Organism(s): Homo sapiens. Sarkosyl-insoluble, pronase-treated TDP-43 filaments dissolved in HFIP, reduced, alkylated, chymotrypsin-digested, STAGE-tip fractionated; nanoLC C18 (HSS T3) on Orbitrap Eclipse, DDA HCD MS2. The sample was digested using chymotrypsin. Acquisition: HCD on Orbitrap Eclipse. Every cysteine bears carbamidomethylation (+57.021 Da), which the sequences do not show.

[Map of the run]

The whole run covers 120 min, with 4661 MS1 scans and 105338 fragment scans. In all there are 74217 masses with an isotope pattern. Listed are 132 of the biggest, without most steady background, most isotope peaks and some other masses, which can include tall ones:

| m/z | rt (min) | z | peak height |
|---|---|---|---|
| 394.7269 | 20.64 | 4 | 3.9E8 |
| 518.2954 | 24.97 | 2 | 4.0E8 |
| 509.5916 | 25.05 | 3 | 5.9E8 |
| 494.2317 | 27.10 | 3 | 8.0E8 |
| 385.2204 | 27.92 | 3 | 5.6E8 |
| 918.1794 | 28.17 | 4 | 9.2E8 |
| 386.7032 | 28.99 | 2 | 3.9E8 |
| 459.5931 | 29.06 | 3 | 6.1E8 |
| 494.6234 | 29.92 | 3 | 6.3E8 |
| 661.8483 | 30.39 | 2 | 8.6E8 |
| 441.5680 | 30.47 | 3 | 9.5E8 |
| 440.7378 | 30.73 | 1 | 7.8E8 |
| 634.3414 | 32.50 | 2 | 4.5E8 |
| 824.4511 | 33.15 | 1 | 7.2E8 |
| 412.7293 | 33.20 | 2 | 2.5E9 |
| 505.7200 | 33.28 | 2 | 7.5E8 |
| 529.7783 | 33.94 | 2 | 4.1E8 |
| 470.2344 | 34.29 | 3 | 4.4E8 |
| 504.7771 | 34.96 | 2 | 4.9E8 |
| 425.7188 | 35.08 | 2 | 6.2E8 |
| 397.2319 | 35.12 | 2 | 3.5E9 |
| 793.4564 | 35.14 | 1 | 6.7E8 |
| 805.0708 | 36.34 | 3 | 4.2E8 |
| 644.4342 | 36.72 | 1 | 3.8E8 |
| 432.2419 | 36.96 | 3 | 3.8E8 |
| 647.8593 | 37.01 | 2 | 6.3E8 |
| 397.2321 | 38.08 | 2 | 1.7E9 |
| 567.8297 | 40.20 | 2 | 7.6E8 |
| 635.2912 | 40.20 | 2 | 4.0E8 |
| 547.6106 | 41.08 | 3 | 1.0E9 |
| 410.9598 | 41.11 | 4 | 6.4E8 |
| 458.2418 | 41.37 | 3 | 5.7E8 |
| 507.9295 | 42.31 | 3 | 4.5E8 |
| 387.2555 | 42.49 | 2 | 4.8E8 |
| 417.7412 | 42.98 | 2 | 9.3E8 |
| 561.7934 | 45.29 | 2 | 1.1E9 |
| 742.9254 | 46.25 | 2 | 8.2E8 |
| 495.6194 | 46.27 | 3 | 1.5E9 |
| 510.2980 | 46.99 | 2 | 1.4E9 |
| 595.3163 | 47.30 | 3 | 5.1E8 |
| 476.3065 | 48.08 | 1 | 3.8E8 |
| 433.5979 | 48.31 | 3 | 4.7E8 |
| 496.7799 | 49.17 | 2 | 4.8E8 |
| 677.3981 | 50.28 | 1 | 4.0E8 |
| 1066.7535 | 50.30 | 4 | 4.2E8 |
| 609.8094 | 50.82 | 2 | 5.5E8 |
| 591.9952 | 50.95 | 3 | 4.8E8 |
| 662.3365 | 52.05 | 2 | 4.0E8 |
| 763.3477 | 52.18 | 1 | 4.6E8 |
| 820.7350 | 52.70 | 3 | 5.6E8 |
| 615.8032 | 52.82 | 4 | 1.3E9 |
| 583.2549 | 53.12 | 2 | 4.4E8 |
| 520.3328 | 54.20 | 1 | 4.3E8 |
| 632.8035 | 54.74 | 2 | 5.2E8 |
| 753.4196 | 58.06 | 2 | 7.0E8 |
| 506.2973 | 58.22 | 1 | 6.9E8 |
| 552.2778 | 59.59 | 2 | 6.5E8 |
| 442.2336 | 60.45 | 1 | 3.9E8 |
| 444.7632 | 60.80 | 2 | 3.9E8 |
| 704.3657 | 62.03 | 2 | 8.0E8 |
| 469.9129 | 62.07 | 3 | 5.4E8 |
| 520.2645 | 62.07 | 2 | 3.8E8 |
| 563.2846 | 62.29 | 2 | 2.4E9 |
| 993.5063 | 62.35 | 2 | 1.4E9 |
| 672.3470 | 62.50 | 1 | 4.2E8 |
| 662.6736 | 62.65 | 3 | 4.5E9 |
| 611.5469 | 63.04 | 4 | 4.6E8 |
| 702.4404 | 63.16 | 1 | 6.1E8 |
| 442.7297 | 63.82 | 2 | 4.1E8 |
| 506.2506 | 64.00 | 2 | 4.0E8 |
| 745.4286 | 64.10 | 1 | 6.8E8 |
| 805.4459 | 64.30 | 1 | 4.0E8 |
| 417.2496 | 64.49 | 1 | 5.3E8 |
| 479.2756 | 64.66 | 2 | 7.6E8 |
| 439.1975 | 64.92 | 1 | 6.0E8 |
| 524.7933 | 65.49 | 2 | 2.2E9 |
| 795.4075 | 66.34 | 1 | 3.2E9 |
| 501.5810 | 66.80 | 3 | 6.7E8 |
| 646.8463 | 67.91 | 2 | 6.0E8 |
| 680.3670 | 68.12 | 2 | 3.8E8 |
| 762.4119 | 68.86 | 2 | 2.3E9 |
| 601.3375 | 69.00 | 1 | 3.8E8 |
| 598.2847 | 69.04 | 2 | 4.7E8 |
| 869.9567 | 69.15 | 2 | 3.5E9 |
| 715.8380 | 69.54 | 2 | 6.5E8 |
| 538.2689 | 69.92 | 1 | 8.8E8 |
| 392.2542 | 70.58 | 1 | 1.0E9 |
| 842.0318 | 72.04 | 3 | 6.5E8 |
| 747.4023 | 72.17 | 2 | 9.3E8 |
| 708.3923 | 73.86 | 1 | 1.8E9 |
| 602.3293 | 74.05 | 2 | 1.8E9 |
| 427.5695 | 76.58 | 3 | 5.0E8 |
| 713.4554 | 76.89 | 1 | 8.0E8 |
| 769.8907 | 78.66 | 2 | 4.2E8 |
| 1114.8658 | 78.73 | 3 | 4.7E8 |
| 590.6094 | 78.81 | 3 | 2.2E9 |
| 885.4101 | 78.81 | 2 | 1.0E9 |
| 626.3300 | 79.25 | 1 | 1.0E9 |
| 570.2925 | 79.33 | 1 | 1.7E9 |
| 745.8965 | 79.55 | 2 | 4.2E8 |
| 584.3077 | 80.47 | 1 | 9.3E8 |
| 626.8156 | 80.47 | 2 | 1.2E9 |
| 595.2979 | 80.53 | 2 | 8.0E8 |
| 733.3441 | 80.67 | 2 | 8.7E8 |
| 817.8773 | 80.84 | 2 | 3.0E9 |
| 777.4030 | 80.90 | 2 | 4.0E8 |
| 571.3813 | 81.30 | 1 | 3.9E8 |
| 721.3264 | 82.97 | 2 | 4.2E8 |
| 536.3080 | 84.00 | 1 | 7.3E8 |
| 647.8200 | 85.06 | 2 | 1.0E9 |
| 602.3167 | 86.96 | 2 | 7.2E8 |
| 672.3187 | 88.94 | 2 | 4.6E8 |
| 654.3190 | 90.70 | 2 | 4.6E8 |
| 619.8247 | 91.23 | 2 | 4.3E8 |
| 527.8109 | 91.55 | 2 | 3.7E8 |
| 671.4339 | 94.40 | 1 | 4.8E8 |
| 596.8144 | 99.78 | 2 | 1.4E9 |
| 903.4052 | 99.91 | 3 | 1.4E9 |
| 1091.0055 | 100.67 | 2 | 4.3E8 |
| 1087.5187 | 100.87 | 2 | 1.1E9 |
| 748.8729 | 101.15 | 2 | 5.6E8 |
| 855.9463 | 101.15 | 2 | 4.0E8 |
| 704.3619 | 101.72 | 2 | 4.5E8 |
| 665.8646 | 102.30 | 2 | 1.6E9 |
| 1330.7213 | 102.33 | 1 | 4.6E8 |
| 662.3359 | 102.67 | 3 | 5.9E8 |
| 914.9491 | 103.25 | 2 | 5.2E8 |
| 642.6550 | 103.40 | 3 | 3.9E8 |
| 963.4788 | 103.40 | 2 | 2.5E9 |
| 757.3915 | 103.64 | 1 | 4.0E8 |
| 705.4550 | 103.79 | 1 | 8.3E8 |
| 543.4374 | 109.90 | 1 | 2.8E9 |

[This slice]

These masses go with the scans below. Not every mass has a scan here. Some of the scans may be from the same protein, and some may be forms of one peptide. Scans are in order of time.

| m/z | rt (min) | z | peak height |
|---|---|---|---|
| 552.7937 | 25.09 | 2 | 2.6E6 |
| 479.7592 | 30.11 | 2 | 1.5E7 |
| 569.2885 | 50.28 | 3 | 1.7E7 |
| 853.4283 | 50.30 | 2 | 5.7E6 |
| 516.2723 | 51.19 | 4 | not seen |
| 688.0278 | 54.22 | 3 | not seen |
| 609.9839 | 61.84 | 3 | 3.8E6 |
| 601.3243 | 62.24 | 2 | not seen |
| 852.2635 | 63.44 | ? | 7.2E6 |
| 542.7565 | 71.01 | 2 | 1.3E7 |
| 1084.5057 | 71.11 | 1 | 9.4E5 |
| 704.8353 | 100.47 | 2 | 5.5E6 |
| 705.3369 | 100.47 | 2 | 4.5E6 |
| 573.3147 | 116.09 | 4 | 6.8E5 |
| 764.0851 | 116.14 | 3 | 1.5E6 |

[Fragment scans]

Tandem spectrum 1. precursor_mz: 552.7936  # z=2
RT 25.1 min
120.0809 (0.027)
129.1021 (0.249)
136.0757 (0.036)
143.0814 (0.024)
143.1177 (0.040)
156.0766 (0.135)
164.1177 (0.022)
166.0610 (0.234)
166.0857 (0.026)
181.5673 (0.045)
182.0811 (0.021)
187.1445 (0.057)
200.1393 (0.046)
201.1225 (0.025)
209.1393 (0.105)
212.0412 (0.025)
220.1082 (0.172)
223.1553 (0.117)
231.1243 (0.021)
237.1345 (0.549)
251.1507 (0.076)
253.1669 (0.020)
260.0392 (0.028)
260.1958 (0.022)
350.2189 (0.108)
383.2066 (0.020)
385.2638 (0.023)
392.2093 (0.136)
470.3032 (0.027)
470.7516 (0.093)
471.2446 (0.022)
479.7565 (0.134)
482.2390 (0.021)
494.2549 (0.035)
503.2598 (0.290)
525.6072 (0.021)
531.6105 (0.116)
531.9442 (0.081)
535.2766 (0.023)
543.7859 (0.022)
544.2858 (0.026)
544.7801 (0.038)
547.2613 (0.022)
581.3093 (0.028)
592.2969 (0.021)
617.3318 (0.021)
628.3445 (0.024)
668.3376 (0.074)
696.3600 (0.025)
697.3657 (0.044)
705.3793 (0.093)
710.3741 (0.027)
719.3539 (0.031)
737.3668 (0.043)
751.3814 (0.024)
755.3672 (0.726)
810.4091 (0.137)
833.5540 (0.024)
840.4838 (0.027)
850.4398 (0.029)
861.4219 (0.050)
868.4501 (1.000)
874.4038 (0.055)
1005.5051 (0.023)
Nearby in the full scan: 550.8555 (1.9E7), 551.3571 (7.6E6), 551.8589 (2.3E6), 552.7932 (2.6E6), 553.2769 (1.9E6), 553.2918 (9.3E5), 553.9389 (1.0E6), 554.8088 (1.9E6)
Ions assigned: 182.0811: y1, 482.2390: y4, 581.3093: y5, 668.3376: y6, 755.3672: y7, 868.4501: y8, 1005.5051: y9, 503.2598: y9++, 237.1345: b2, 350.2189: b3, 737.3668: y7-H2O, 850.4398: y8-H2O, 494.2549: y9-H2O++, 209.1393: a2, 543.7859: p-H2O++, 544.2858: p-NH3++, 201.1225: internal IS, 223.1553: internal HI-CO, 251.1507: internal HI, 136.0757: imm. Y
Suggested sequence: VHISSVRSGY
P(correct): 99%
Protein: Neurofilament light polypeptide (NEFL, P07196)

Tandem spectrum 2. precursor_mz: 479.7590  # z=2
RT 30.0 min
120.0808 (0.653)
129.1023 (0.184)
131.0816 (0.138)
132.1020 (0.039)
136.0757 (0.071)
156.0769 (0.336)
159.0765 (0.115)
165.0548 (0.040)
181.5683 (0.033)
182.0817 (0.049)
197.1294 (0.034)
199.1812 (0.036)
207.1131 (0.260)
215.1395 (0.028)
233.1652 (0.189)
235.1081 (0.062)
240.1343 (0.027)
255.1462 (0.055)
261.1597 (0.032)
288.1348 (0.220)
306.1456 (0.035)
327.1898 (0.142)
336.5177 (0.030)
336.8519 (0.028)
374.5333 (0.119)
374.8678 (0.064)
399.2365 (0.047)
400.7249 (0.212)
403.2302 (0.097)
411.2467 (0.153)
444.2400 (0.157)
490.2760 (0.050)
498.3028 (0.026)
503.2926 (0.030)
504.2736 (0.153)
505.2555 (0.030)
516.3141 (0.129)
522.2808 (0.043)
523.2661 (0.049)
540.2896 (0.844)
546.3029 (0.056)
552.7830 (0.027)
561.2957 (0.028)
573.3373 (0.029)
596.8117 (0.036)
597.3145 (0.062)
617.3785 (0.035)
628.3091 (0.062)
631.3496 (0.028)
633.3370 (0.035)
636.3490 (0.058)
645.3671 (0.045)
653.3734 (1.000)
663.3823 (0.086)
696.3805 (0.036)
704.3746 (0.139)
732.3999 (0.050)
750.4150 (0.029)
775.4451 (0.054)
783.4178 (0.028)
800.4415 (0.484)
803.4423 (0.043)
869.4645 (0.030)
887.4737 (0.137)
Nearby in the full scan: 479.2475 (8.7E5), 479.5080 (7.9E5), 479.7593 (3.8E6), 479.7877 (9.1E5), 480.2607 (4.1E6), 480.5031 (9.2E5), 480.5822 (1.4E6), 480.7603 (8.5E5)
Ions assigned: 156.0769: y1, 255.1462: y2, 411.2467: y3, 540.2896: y4, 653.3734: y5, 327.1898: y5++, 800.4415: y6, 400.7249: y6++, 887.4737: y7, 444.2400: y7++, 159.0765: b2, 306.1456: b3, 704.3746: b6, 803.4423: b7, 522.2808: y4-H2O, 523.2661: y4-NH3, 636.3490: y5-NH3, 783.4178: y6-NH3, 869.4645: y7-H2O, 288.1348: b3-H2O, 131.0816: a2, 775.4451: a7, 207.1131: internal SF-CO, 233.1652: internal FI-CO, 235.1081: internal SF, 261.1597: internal FI, 399.2365: internal IER, 498.3028: internal IERV, 546.3029: internal FIER, 120.0808: imm. F
Suggested sequence: ASFIERVH
P(correct): 99%
Protein: Neurofilament light polypeptide (NEFL, P07196)

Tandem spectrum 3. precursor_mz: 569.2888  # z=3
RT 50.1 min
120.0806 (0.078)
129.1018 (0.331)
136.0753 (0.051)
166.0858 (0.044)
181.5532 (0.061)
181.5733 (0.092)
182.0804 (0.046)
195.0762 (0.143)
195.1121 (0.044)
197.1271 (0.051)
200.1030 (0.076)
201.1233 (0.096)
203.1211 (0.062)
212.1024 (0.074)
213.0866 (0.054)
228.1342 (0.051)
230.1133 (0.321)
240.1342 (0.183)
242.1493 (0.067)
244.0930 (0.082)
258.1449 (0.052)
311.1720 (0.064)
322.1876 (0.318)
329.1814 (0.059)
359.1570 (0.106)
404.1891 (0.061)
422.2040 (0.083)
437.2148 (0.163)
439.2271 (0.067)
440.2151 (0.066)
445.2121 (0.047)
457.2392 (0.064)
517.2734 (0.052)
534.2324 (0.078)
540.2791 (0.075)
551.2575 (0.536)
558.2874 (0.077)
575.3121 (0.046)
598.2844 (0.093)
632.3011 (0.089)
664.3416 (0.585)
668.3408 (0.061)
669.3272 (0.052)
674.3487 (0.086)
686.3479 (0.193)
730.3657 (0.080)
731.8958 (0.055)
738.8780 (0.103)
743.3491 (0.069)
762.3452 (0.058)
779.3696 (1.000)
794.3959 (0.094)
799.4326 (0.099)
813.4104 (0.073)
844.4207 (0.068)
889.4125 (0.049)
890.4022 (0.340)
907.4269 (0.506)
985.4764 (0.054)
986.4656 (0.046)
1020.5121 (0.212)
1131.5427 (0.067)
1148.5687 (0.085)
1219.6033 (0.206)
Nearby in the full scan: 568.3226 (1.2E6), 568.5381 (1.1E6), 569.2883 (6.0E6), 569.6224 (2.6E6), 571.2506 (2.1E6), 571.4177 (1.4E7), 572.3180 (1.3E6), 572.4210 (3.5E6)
Ions assigned: 166.0858: y1, 322.1876: y2, 437.2148: y3, 551.2575: y4, 664.3416: y5, 779.3696: y6, 907.4269: y7, 1020.5121: y8, 1148.5687: y9, 1219.6033: y10, 674.3487: y11++, 738.8780: y12++, 230.1133: b2, 359.1570: b3, 558.2874: b5, 686.3479: b6, 799.4326: b7, 534.2324: y4-NH3, 762.3452: y6-NH3, 889.4125: y7-H2O, 890.4022: y7-NH3, 445.2121: y7-H2O++, 1131.5427: y9-NH3, 730.3657: y12-NH3++, 794.3959: y13-NH3++, 212.1024: b2-H2O, 213.0866: b2-NH3, 540.2791: b5-H2O, 668.3408: b6-H2O, 669.3272: b6-NH3, 200.1030: internal AQ, 228.1342: internal LN, 240.1342: internal EK-H2O, 242.1493: internal QL, 244.0930: internal QD, 258.1449: internal EK, 311.1720: internal EKA-H2O, 329.1814: internal EKA, 457.2392: internal QEKA, 120.0806: imm. F
Suggested sequence: TQEKAQLQDLNDRF
P(correct): 99%
Protein: Neurofilament light polypeptide (NEFL, P07196)

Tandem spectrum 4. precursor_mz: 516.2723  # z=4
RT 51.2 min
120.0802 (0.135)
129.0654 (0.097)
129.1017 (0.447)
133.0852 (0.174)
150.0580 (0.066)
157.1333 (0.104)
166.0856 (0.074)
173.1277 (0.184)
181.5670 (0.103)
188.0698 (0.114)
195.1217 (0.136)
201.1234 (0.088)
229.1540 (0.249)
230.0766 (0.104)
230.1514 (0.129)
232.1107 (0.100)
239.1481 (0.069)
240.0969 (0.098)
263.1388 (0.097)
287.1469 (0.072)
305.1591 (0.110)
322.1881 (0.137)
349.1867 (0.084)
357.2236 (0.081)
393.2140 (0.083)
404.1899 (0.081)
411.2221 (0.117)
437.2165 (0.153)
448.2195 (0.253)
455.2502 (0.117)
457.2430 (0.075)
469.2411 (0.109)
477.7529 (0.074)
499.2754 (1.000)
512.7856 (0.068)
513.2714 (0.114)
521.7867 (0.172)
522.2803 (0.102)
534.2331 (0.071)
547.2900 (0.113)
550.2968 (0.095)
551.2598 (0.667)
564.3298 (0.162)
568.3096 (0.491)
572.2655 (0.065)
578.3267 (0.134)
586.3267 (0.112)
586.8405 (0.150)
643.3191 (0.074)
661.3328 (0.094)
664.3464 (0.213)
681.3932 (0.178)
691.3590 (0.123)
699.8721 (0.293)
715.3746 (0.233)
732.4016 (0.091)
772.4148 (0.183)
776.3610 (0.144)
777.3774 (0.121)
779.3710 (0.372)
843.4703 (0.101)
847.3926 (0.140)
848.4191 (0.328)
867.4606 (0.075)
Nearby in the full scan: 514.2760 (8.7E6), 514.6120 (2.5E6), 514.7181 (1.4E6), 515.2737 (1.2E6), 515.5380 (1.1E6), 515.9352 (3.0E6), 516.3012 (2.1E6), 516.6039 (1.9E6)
Relative to scan 3, this peptide measures about 356.22 Da heavier. Recurring here: scan 3's y1, y2, y3, y4, y5 and y6. Moved by the same mass: scan 3's b2 to 586.3267 (b5 here), b3 to 715.3746 (b6 here).
Ions assigned: 166.0856: y1, 322.1881: y2, 437.2165: y3, 551.2598: y4, 664.3464: y5, 779.3710: y6, 201.1234: b2, 357.2236: b3, 586.3267: b5, 715.3746: b6, 843.4703: b7, 521.7867: b9++, 578.3267: b10++, 699.8721: b12++, 305.1591: y2-NH3, 534.2331: y4-NH3, 349.1867: b6-H2O++, 512.7856: b9-H2O++, 513.2714: b9-NH3++, 691.3590: b12-NH3++, 173.1277: a2, 230.0766: internal ND, 457.2430: internal QEKA, 120.0802: imm. F
Suggested sequence: SIRTQEKAQLQDLNDRF
P(correct): 99%
Protein: Neurofilament light polypeptide (NEFL, P07196)

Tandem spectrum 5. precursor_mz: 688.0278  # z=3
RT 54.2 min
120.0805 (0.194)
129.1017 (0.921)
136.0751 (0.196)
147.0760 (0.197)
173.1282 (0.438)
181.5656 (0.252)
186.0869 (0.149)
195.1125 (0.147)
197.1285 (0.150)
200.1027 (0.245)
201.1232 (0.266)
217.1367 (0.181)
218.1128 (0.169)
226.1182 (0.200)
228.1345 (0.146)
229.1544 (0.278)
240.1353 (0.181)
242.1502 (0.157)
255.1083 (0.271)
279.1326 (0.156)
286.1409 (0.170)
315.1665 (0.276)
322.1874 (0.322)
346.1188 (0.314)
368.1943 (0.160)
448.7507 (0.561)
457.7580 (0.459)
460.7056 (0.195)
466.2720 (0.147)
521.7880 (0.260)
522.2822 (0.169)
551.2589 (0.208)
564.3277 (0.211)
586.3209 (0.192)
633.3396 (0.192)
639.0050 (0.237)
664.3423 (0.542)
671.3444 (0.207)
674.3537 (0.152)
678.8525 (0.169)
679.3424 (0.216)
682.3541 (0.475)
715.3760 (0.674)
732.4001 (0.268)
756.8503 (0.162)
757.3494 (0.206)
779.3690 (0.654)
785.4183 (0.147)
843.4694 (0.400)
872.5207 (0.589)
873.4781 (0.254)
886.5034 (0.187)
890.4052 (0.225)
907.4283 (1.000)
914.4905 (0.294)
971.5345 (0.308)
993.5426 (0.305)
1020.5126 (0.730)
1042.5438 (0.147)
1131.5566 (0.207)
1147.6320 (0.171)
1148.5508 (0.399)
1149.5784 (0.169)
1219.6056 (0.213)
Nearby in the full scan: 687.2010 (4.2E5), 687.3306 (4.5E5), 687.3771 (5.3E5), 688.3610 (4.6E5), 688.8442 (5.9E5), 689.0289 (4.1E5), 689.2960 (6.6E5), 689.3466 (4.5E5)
The same neutral mass as scan 4, in a different charge state, but 3 min later. Recurring here: scan 4's b2, b6, b7, b9++, y2, y4, y5 and y6.
Ions assigned: 322.1874: y2, 551.2589: y4, 664.3423: y5, 779.3690: y6, 907.4283: y7, 1020.5126: y8, 1219.6056: y10, 674.3537: y11++, 201.1232: b2, 715.3760: b6, 843.4694: b7, 457.7580: b8++, 521.7880: b9++, 890.4052: y7-NH3, 1131.5566: y9-NH3, 448.7507: b8-H2O++, 173.1282: a2, 682.3541: p-NH3+++, 200.1027: internal AQ, 228.1345: internal LN, 242.1502: internal QL, 120.0805: imm. F
Suggested sequence: SIRTQEKAQLQDLNDRF
P(correct): 99%
Protein: Neurofilament light polypeptide (NEFL, P07196)

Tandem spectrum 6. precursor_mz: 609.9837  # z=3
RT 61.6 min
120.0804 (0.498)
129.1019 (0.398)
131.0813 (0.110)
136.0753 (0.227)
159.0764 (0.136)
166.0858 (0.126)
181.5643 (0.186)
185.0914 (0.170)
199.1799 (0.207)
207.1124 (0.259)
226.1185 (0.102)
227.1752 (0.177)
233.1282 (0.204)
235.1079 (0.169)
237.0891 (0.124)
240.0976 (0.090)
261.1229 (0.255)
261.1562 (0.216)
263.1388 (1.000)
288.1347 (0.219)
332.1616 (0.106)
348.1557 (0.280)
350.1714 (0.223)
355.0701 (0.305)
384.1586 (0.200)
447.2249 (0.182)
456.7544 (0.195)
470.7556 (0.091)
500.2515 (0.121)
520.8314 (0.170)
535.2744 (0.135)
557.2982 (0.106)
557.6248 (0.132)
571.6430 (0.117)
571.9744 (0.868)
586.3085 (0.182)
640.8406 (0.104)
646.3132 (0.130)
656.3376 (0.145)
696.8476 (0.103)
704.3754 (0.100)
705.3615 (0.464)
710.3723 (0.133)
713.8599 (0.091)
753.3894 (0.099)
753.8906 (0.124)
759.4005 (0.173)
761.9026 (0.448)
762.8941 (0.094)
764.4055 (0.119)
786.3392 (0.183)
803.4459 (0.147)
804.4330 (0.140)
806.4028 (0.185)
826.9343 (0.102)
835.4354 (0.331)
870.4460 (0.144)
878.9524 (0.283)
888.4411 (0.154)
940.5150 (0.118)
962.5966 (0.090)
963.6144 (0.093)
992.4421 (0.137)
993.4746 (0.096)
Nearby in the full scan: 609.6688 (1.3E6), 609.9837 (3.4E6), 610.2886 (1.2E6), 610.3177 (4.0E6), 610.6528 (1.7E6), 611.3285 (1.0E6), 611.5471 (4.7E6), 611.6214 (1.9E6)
Compared with scan 2, the neutral mass is about 869.43 Da heavier. Shared peaks include scan 2's b2, b6 and b7. Moved by the same mass, divided by the ion's charge: scan 2's y5++ to 761.9026 (y12++ here), y6++ to 835.4354 (y13++ here), y7++ to 878.9524 (y14++ here).
Ions assigned: 261.1562: y2, 131.0813: y2++, 646.3132: y5, 759.4005: y6, 888.4411: y7, 640.8406: y10++, 705.3615: y11++, 761.9026: y12++, 835.4354: y13++, 878.9524: y14++, 586.3085: y14+++, 159.0764: b2, 704.3754: b6, 803.4459: b7, 470.7556: b8++, 535.2744: b9++, 656.3376: b11++, 129.1019: y1-H2O, 500.2515: y4-NH3, 696.8476: y11-NH3++, 753.3894: y12-NH3++, 288.1347: b3-H2O, 120.0804: imm. F, 753.8906: y12-NH3++ 13C
Suggested sequence: ASFIERVHELEQQNK
P(correct): 99%
Protein: Neurofilament light polypeptide (NEFL, P07196)

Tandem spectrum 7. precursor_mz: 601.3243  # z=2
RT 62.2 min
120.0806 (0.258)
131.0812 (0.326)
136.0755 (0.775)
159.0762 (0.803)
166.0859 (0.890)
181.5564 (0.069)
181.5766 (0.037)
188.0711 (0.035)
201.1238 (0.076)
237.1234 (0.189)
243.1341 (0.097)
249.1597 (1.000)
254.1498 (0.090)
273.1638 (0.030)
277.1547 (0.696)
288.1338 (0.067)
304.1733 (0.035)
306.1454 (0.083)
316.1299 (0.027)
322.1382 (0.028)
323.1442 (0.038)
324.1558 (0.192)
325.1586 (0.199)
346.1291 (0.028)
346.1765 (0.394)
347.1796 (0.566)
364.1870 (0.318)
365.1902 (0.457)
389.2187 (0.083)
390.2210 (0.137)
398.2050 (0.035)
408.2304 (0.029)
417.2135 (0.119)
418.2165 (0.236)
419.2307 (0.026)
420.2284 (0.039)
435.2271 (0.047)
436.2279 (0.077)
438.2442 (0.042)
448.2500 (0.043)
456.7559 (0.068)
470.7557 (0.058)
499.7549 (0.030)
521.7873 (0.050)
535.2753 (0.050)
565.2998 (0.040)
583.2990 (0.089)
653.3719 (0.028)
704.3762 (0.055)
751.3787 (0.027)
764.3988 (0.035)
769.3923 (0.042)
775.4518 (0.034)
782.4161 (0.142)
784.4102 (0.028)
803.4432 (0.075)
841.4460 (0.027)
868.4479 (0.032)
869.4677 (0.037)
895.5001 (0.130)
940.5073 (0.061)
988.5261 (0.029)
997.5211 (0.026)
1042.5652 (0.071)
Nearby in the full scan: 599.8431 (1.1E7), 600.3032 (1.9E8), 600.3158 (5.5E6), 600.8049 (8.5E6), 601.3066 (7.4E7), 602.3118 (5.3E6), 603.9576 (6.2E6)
Ions assigned: 398.2050: y3, 653.3719: y5, 782.4161: y6, 895.5001: y7, 448.2500: y7++, 1042.5652: y8, 521.7873: y8++, 565.2998: y9++, 159.0762: b2, 306.1454: b3, 419.2307: b4, 704.3762: b6, 803.4432: b7, 940.5073: b8, 470.7557: b8++, 535.2753: b9++, 243.1341: y2-H2O, 764.3988: y6-H2O, 288.1338: b3-H2O, 131.0812: a2, 775.4518: a7, 120.0806: imm. F
Suggested sequence: ASFIERVHEL with an M+1 precursor
P(correct): 99%
Protein: Neurofilament light polypeptide (NEFL, P07196)

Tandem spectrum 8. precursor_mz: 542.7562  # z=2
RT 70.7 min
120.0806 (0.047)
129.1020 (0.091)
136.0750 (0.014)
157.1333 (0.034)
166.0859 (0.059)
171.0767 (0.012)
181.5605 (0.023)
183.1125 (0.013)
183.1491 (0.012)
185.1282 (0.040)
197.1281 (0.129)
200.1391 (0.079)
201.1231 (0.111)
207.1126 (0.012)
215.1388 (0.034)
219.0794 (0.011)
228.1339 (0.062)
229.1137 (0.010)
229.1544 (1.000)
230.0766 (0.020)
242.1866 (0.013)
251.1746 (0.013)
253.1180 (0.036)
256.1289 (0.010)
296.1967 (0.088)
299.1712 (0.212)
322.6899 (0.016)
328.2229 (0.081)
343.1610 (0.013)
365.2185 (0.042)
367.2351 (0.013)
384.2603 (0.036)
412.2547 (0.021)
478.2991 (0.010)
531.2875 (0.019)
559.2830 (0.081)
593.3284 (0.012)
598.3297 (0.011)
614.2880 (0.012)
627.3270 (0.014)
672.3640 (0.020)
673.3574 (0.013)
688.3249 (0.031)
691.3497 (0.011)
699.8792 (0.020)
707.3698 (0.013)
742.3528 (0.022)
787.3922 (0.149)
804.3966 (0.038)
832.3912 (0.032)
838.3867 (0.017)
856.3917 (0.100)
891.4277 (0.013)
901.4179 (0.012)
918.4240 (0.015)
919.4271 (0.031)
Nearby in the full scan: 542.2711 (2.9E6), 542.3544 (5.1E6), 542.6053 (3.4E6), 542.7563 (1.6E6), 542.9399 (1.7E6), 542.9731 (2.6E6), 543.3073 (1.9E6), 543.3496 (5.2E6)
Ions assigned: 166.0859: y1, 253.1180: y2, 627.3270: y5, 742.3528: y6, 856.3917: y7, 343.1610: b3, 614.2880: b5, 832.3912: b7, 919.4271: b8, 838.3867: y7-H2O, 901.4179: b8-H2O, 201.1231: a2, 804.3966: a7, 891.4277: a8, 120.0806: imm. F
Suggested sequence: DLNDRFASF
P(correct): 95%
Protein: Neurofilament light polypeptide (NEFL, P07196)

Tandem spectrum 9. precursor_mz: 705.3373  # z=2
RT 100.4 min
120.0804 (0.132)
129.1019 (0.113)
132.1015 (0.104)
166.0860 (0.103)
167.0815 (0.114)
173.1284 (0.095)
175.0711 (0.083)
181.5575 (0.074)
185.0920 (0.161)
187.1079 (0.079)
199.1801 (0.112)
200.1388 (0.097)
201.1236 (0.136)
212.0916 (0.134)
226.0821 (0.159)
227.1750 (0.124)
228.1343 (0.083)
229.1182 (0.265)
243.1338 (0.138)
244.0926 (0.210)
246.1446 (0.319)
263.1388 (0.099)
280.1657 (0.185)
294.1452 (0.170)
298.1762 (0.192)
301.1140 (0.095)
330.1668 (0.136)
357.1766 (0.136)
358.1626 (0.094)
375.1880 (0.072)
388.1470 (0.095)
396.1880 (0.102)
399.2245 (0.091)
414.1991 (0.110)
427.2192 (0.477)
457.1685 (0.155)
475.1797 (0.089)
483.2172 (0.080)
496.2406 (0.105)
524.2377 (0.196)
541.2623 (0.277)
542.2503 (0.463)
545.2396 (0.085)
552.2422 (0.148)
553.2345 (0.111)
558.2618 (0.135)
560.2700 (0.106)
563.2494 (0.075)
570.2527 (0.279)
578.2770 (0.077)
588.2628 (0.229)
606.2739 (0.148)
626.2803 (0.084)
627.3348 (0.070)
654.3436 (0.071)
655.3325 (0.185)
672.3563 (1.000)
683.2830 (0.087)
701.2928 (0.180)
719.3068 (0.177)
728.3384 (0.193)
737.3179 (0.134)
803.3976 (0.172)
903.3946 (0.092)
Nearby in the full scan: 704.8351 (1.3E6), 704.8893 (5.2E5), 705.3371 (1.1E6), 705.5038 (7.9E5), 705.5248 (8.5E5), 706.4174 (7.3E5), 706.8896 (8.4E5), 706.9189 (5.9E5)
Ions assigned: 132.1015: y1, 246.1446: y2, 375.1880: y3, 672.3563: y6, 803.3976: y7, 175.0711: b2, 606.2739: b7, 737.3179: b8, 228.1343: y2-H2O, 229.1182: y2-NH3, 357.1766: y3-H2O, 358.1626: y3-NH3, 654.3436: y6-H2O, 655.3325: y6-NH3, 244.0926: b3-H2O, 388.1470: b5-H2O, 475.1797: b6-H2O, 588.2628: b7-H2O, 719.3068: b8-H2O, 903.3946: b10-H2O, 578.2770: a7, 280.1657: internal PSL-H2O, 298.1762: internal PSL, 330.1668: internal SLE, 427.2192: internal PSLE, 541.2623: internal PSLEN
Suggested sequence: SSSSGSLMPSLENL with an M+1 precursor
P(correct): 90%
Protein: Neurofilament light polypeptide (NEFL, P07196)

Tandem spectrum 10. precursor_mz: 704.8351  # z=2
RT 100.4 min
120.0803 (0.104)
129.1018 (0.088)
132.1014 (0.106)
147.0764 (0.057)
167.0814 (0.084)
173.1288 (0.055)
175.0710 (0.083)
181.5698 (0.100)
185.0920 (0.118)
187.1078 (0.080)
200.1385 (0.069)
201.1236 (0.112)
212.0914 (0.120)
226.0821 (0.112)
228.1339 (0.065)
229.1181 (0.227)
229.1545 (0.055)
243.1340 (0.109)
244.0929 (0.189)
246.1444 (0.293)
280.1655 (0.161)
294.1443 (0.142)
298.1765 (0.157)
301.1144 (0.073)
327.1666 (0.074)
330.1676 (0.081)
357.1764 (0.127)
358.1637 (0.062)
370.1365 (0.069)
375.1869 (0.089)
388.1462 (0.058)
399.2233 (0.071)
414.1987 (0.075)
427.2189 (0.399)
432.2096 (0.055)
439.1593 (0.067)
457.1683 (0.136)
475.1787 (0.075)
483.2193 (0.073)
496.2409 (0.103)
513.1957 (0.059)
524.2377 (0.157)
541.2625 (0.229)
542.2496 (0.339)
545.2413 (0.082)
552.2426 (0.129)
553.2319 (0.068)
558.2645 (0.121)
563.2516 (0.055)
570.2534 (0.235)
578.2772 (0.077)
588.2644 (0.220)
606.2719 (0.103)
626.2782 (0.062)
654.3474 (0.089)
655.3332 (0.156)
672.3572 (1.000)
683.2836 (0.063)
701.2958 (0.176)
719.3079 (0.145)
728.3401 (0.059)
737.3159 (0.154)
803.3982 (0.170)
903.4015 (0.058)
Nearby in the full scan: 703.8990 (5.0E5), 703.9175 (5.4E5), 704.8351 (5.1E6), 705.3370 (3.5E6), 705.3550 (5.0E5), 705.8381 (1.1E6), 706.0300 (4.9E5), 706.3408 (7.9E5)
Ions assigned: 132.1014: y1, 246.1444: y2, 375.1869: y3, 672.3572: y6, 803.3982: y7, 175.0710: b2, 606.2719: b7, 737.3159: b8, 228.1339: y2-H2O, 229.1181: y2-NH3, 357.1764: y3-H2O, 358.1637: y3-NH3, 654.3474: y6-H2O, 655.3332: y6-NH3, 244.0929: b3-H2O, 388.1462: b5-H2O, 475.1787: b6-H2O, 588.2644: b7-H2O, 719.3079: b8-H2O, 147.0764: a2, 578.2772: a7, 167.0814: internal PS-H2O, 173.1288: internal SL-CO, 185.0920: internal PS, 201.1236: internal SL, 243.1340: internal LE, 280.1655: internal PSL-H2O, 298.1765: internal PSL, 330.1676: internal SLE, 427.2189: internal PSLE, 541.2625: internal PSLEN
Suggested sequence: SSSSGSLMPSLENL
P(correct): 90%
Protein: Neurofilament light polypeptide (NEFL, P07196)

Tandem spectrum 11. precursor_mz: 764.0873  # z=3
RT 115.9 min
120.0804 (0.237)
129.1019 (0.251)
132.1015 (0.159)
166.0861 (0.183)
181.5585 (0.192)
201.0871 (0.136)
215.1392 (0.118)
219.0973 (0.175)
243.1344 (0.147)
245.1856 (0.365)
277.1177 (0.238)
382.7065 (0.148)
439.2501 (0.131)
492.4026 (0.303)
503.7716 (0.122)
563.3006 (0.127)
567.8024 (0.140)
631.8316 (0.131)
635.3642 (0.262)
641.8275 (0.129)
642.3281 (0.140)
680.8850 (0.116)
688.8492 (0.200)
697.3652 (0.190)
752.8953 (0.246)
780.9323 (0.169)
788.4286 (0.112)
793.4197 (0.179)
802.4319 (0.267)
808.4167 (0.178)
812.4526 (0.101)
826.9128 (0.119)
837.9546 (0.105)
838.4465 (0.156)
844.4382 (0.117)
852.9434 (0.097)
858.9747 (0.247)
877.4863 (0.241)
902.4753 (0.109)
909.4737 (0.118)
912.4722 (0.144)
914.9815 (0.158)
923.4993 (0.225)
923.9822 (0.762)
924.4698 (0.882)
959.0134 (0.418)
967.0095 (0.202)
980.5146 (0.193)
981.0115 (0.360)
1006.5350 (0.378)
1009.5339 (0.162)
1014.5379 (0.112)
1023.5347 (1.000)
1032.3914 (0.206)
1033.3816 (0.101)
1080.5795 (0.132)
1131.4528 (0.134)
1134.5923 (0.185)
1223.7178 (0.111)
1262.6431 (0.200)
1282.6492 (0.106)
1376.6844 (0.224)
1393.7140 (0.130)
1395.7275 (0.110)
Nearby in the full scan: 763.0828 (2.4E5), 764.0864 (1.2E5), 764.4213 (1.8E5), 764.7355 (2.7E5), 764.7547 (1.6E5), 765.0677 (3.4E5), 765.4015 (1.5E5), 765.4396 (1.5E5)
Ions assigned: 132.1015: y1, 245.1856: y2, 243.1344: b2, 635.3642: b5, 382.7065: b6++, 877.4863: b7, 439.2501: b7++, 1006.5350: b8, 503.7716: b8++, 1134.5923: b9, 567.8024: b9++, 1262.6431: b10, 631.8316: b10++, 1376.6844: b11, 688.8492: b11++, 752.8953: b12++, 802.4319: b13++, 858.9747: b14++, 923.4993: b15++, 959.0134: b16++, 1023.5347: b17++, 1395.7275: y12-H2O, 1080.5795: y18-NH3++, 793.4197: b13-H2O++, 914.9815: b15-NH3++, 1014.5379: b17-H2O++, 215.1392: a2, 201.0871: internal EA
Suggested sequence: IERVHELEQQNKVLEAELL
P(correct): 99%
Protein: Neurofilament light polypeptide (NEFL, P07196)

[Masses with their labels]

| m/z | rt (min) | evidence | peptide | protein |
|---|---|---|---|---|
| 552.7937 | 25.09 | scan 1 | VHISSVRSGY | NEFL |
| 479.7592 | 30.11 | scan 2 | ASFIERVH | NEFL |
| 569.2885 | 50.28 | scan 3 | TQEKAQLQDLNDRF | NEFL |
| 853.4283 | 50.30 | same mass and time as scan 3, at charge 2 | TQEKAQLQDLNDRF | NEFL |
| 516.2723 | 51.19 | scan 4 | SIRTQEKAQLQDLNDRF | NEFL |
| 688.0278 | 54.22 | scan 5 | SIRTQEKAQLQDLNDRF | NEFL |
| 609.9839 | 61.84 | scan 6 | ASFIERVHELEQQNK | NEFL |
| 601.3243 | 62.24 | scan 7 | ASFIERVHEL with an M+1 precursor | NEFL |
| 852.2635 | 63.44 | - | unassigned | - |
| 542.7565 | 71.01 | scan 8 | DLNDRFASF | NEFL |
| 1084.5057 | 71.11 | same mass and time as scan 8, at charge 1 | DLNDRFASF | NEFL |
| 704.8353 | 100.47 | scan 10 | SSSSGSLMPSLENL | NEFL |
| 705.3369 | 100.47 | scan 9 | SSSSGSLMPSLENL with an M+1 precursor | NEFL |
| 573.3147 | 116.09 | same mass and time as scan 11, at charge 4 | IERVHELEQQNKVLEAELL | NEFL |
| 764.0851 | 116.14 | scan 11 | IERVHELEQQNKVLEAELL | NEFL |

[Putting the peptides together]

- Scans 1, 2, 3, 4, 5, 6, 7, 8, 9, 10 and 11: 9 peptides of Neurofilament light polypeptide (NEFL, P07196). These scans cover residues 24-33, 58-71 and 85-123 of its 543 residues.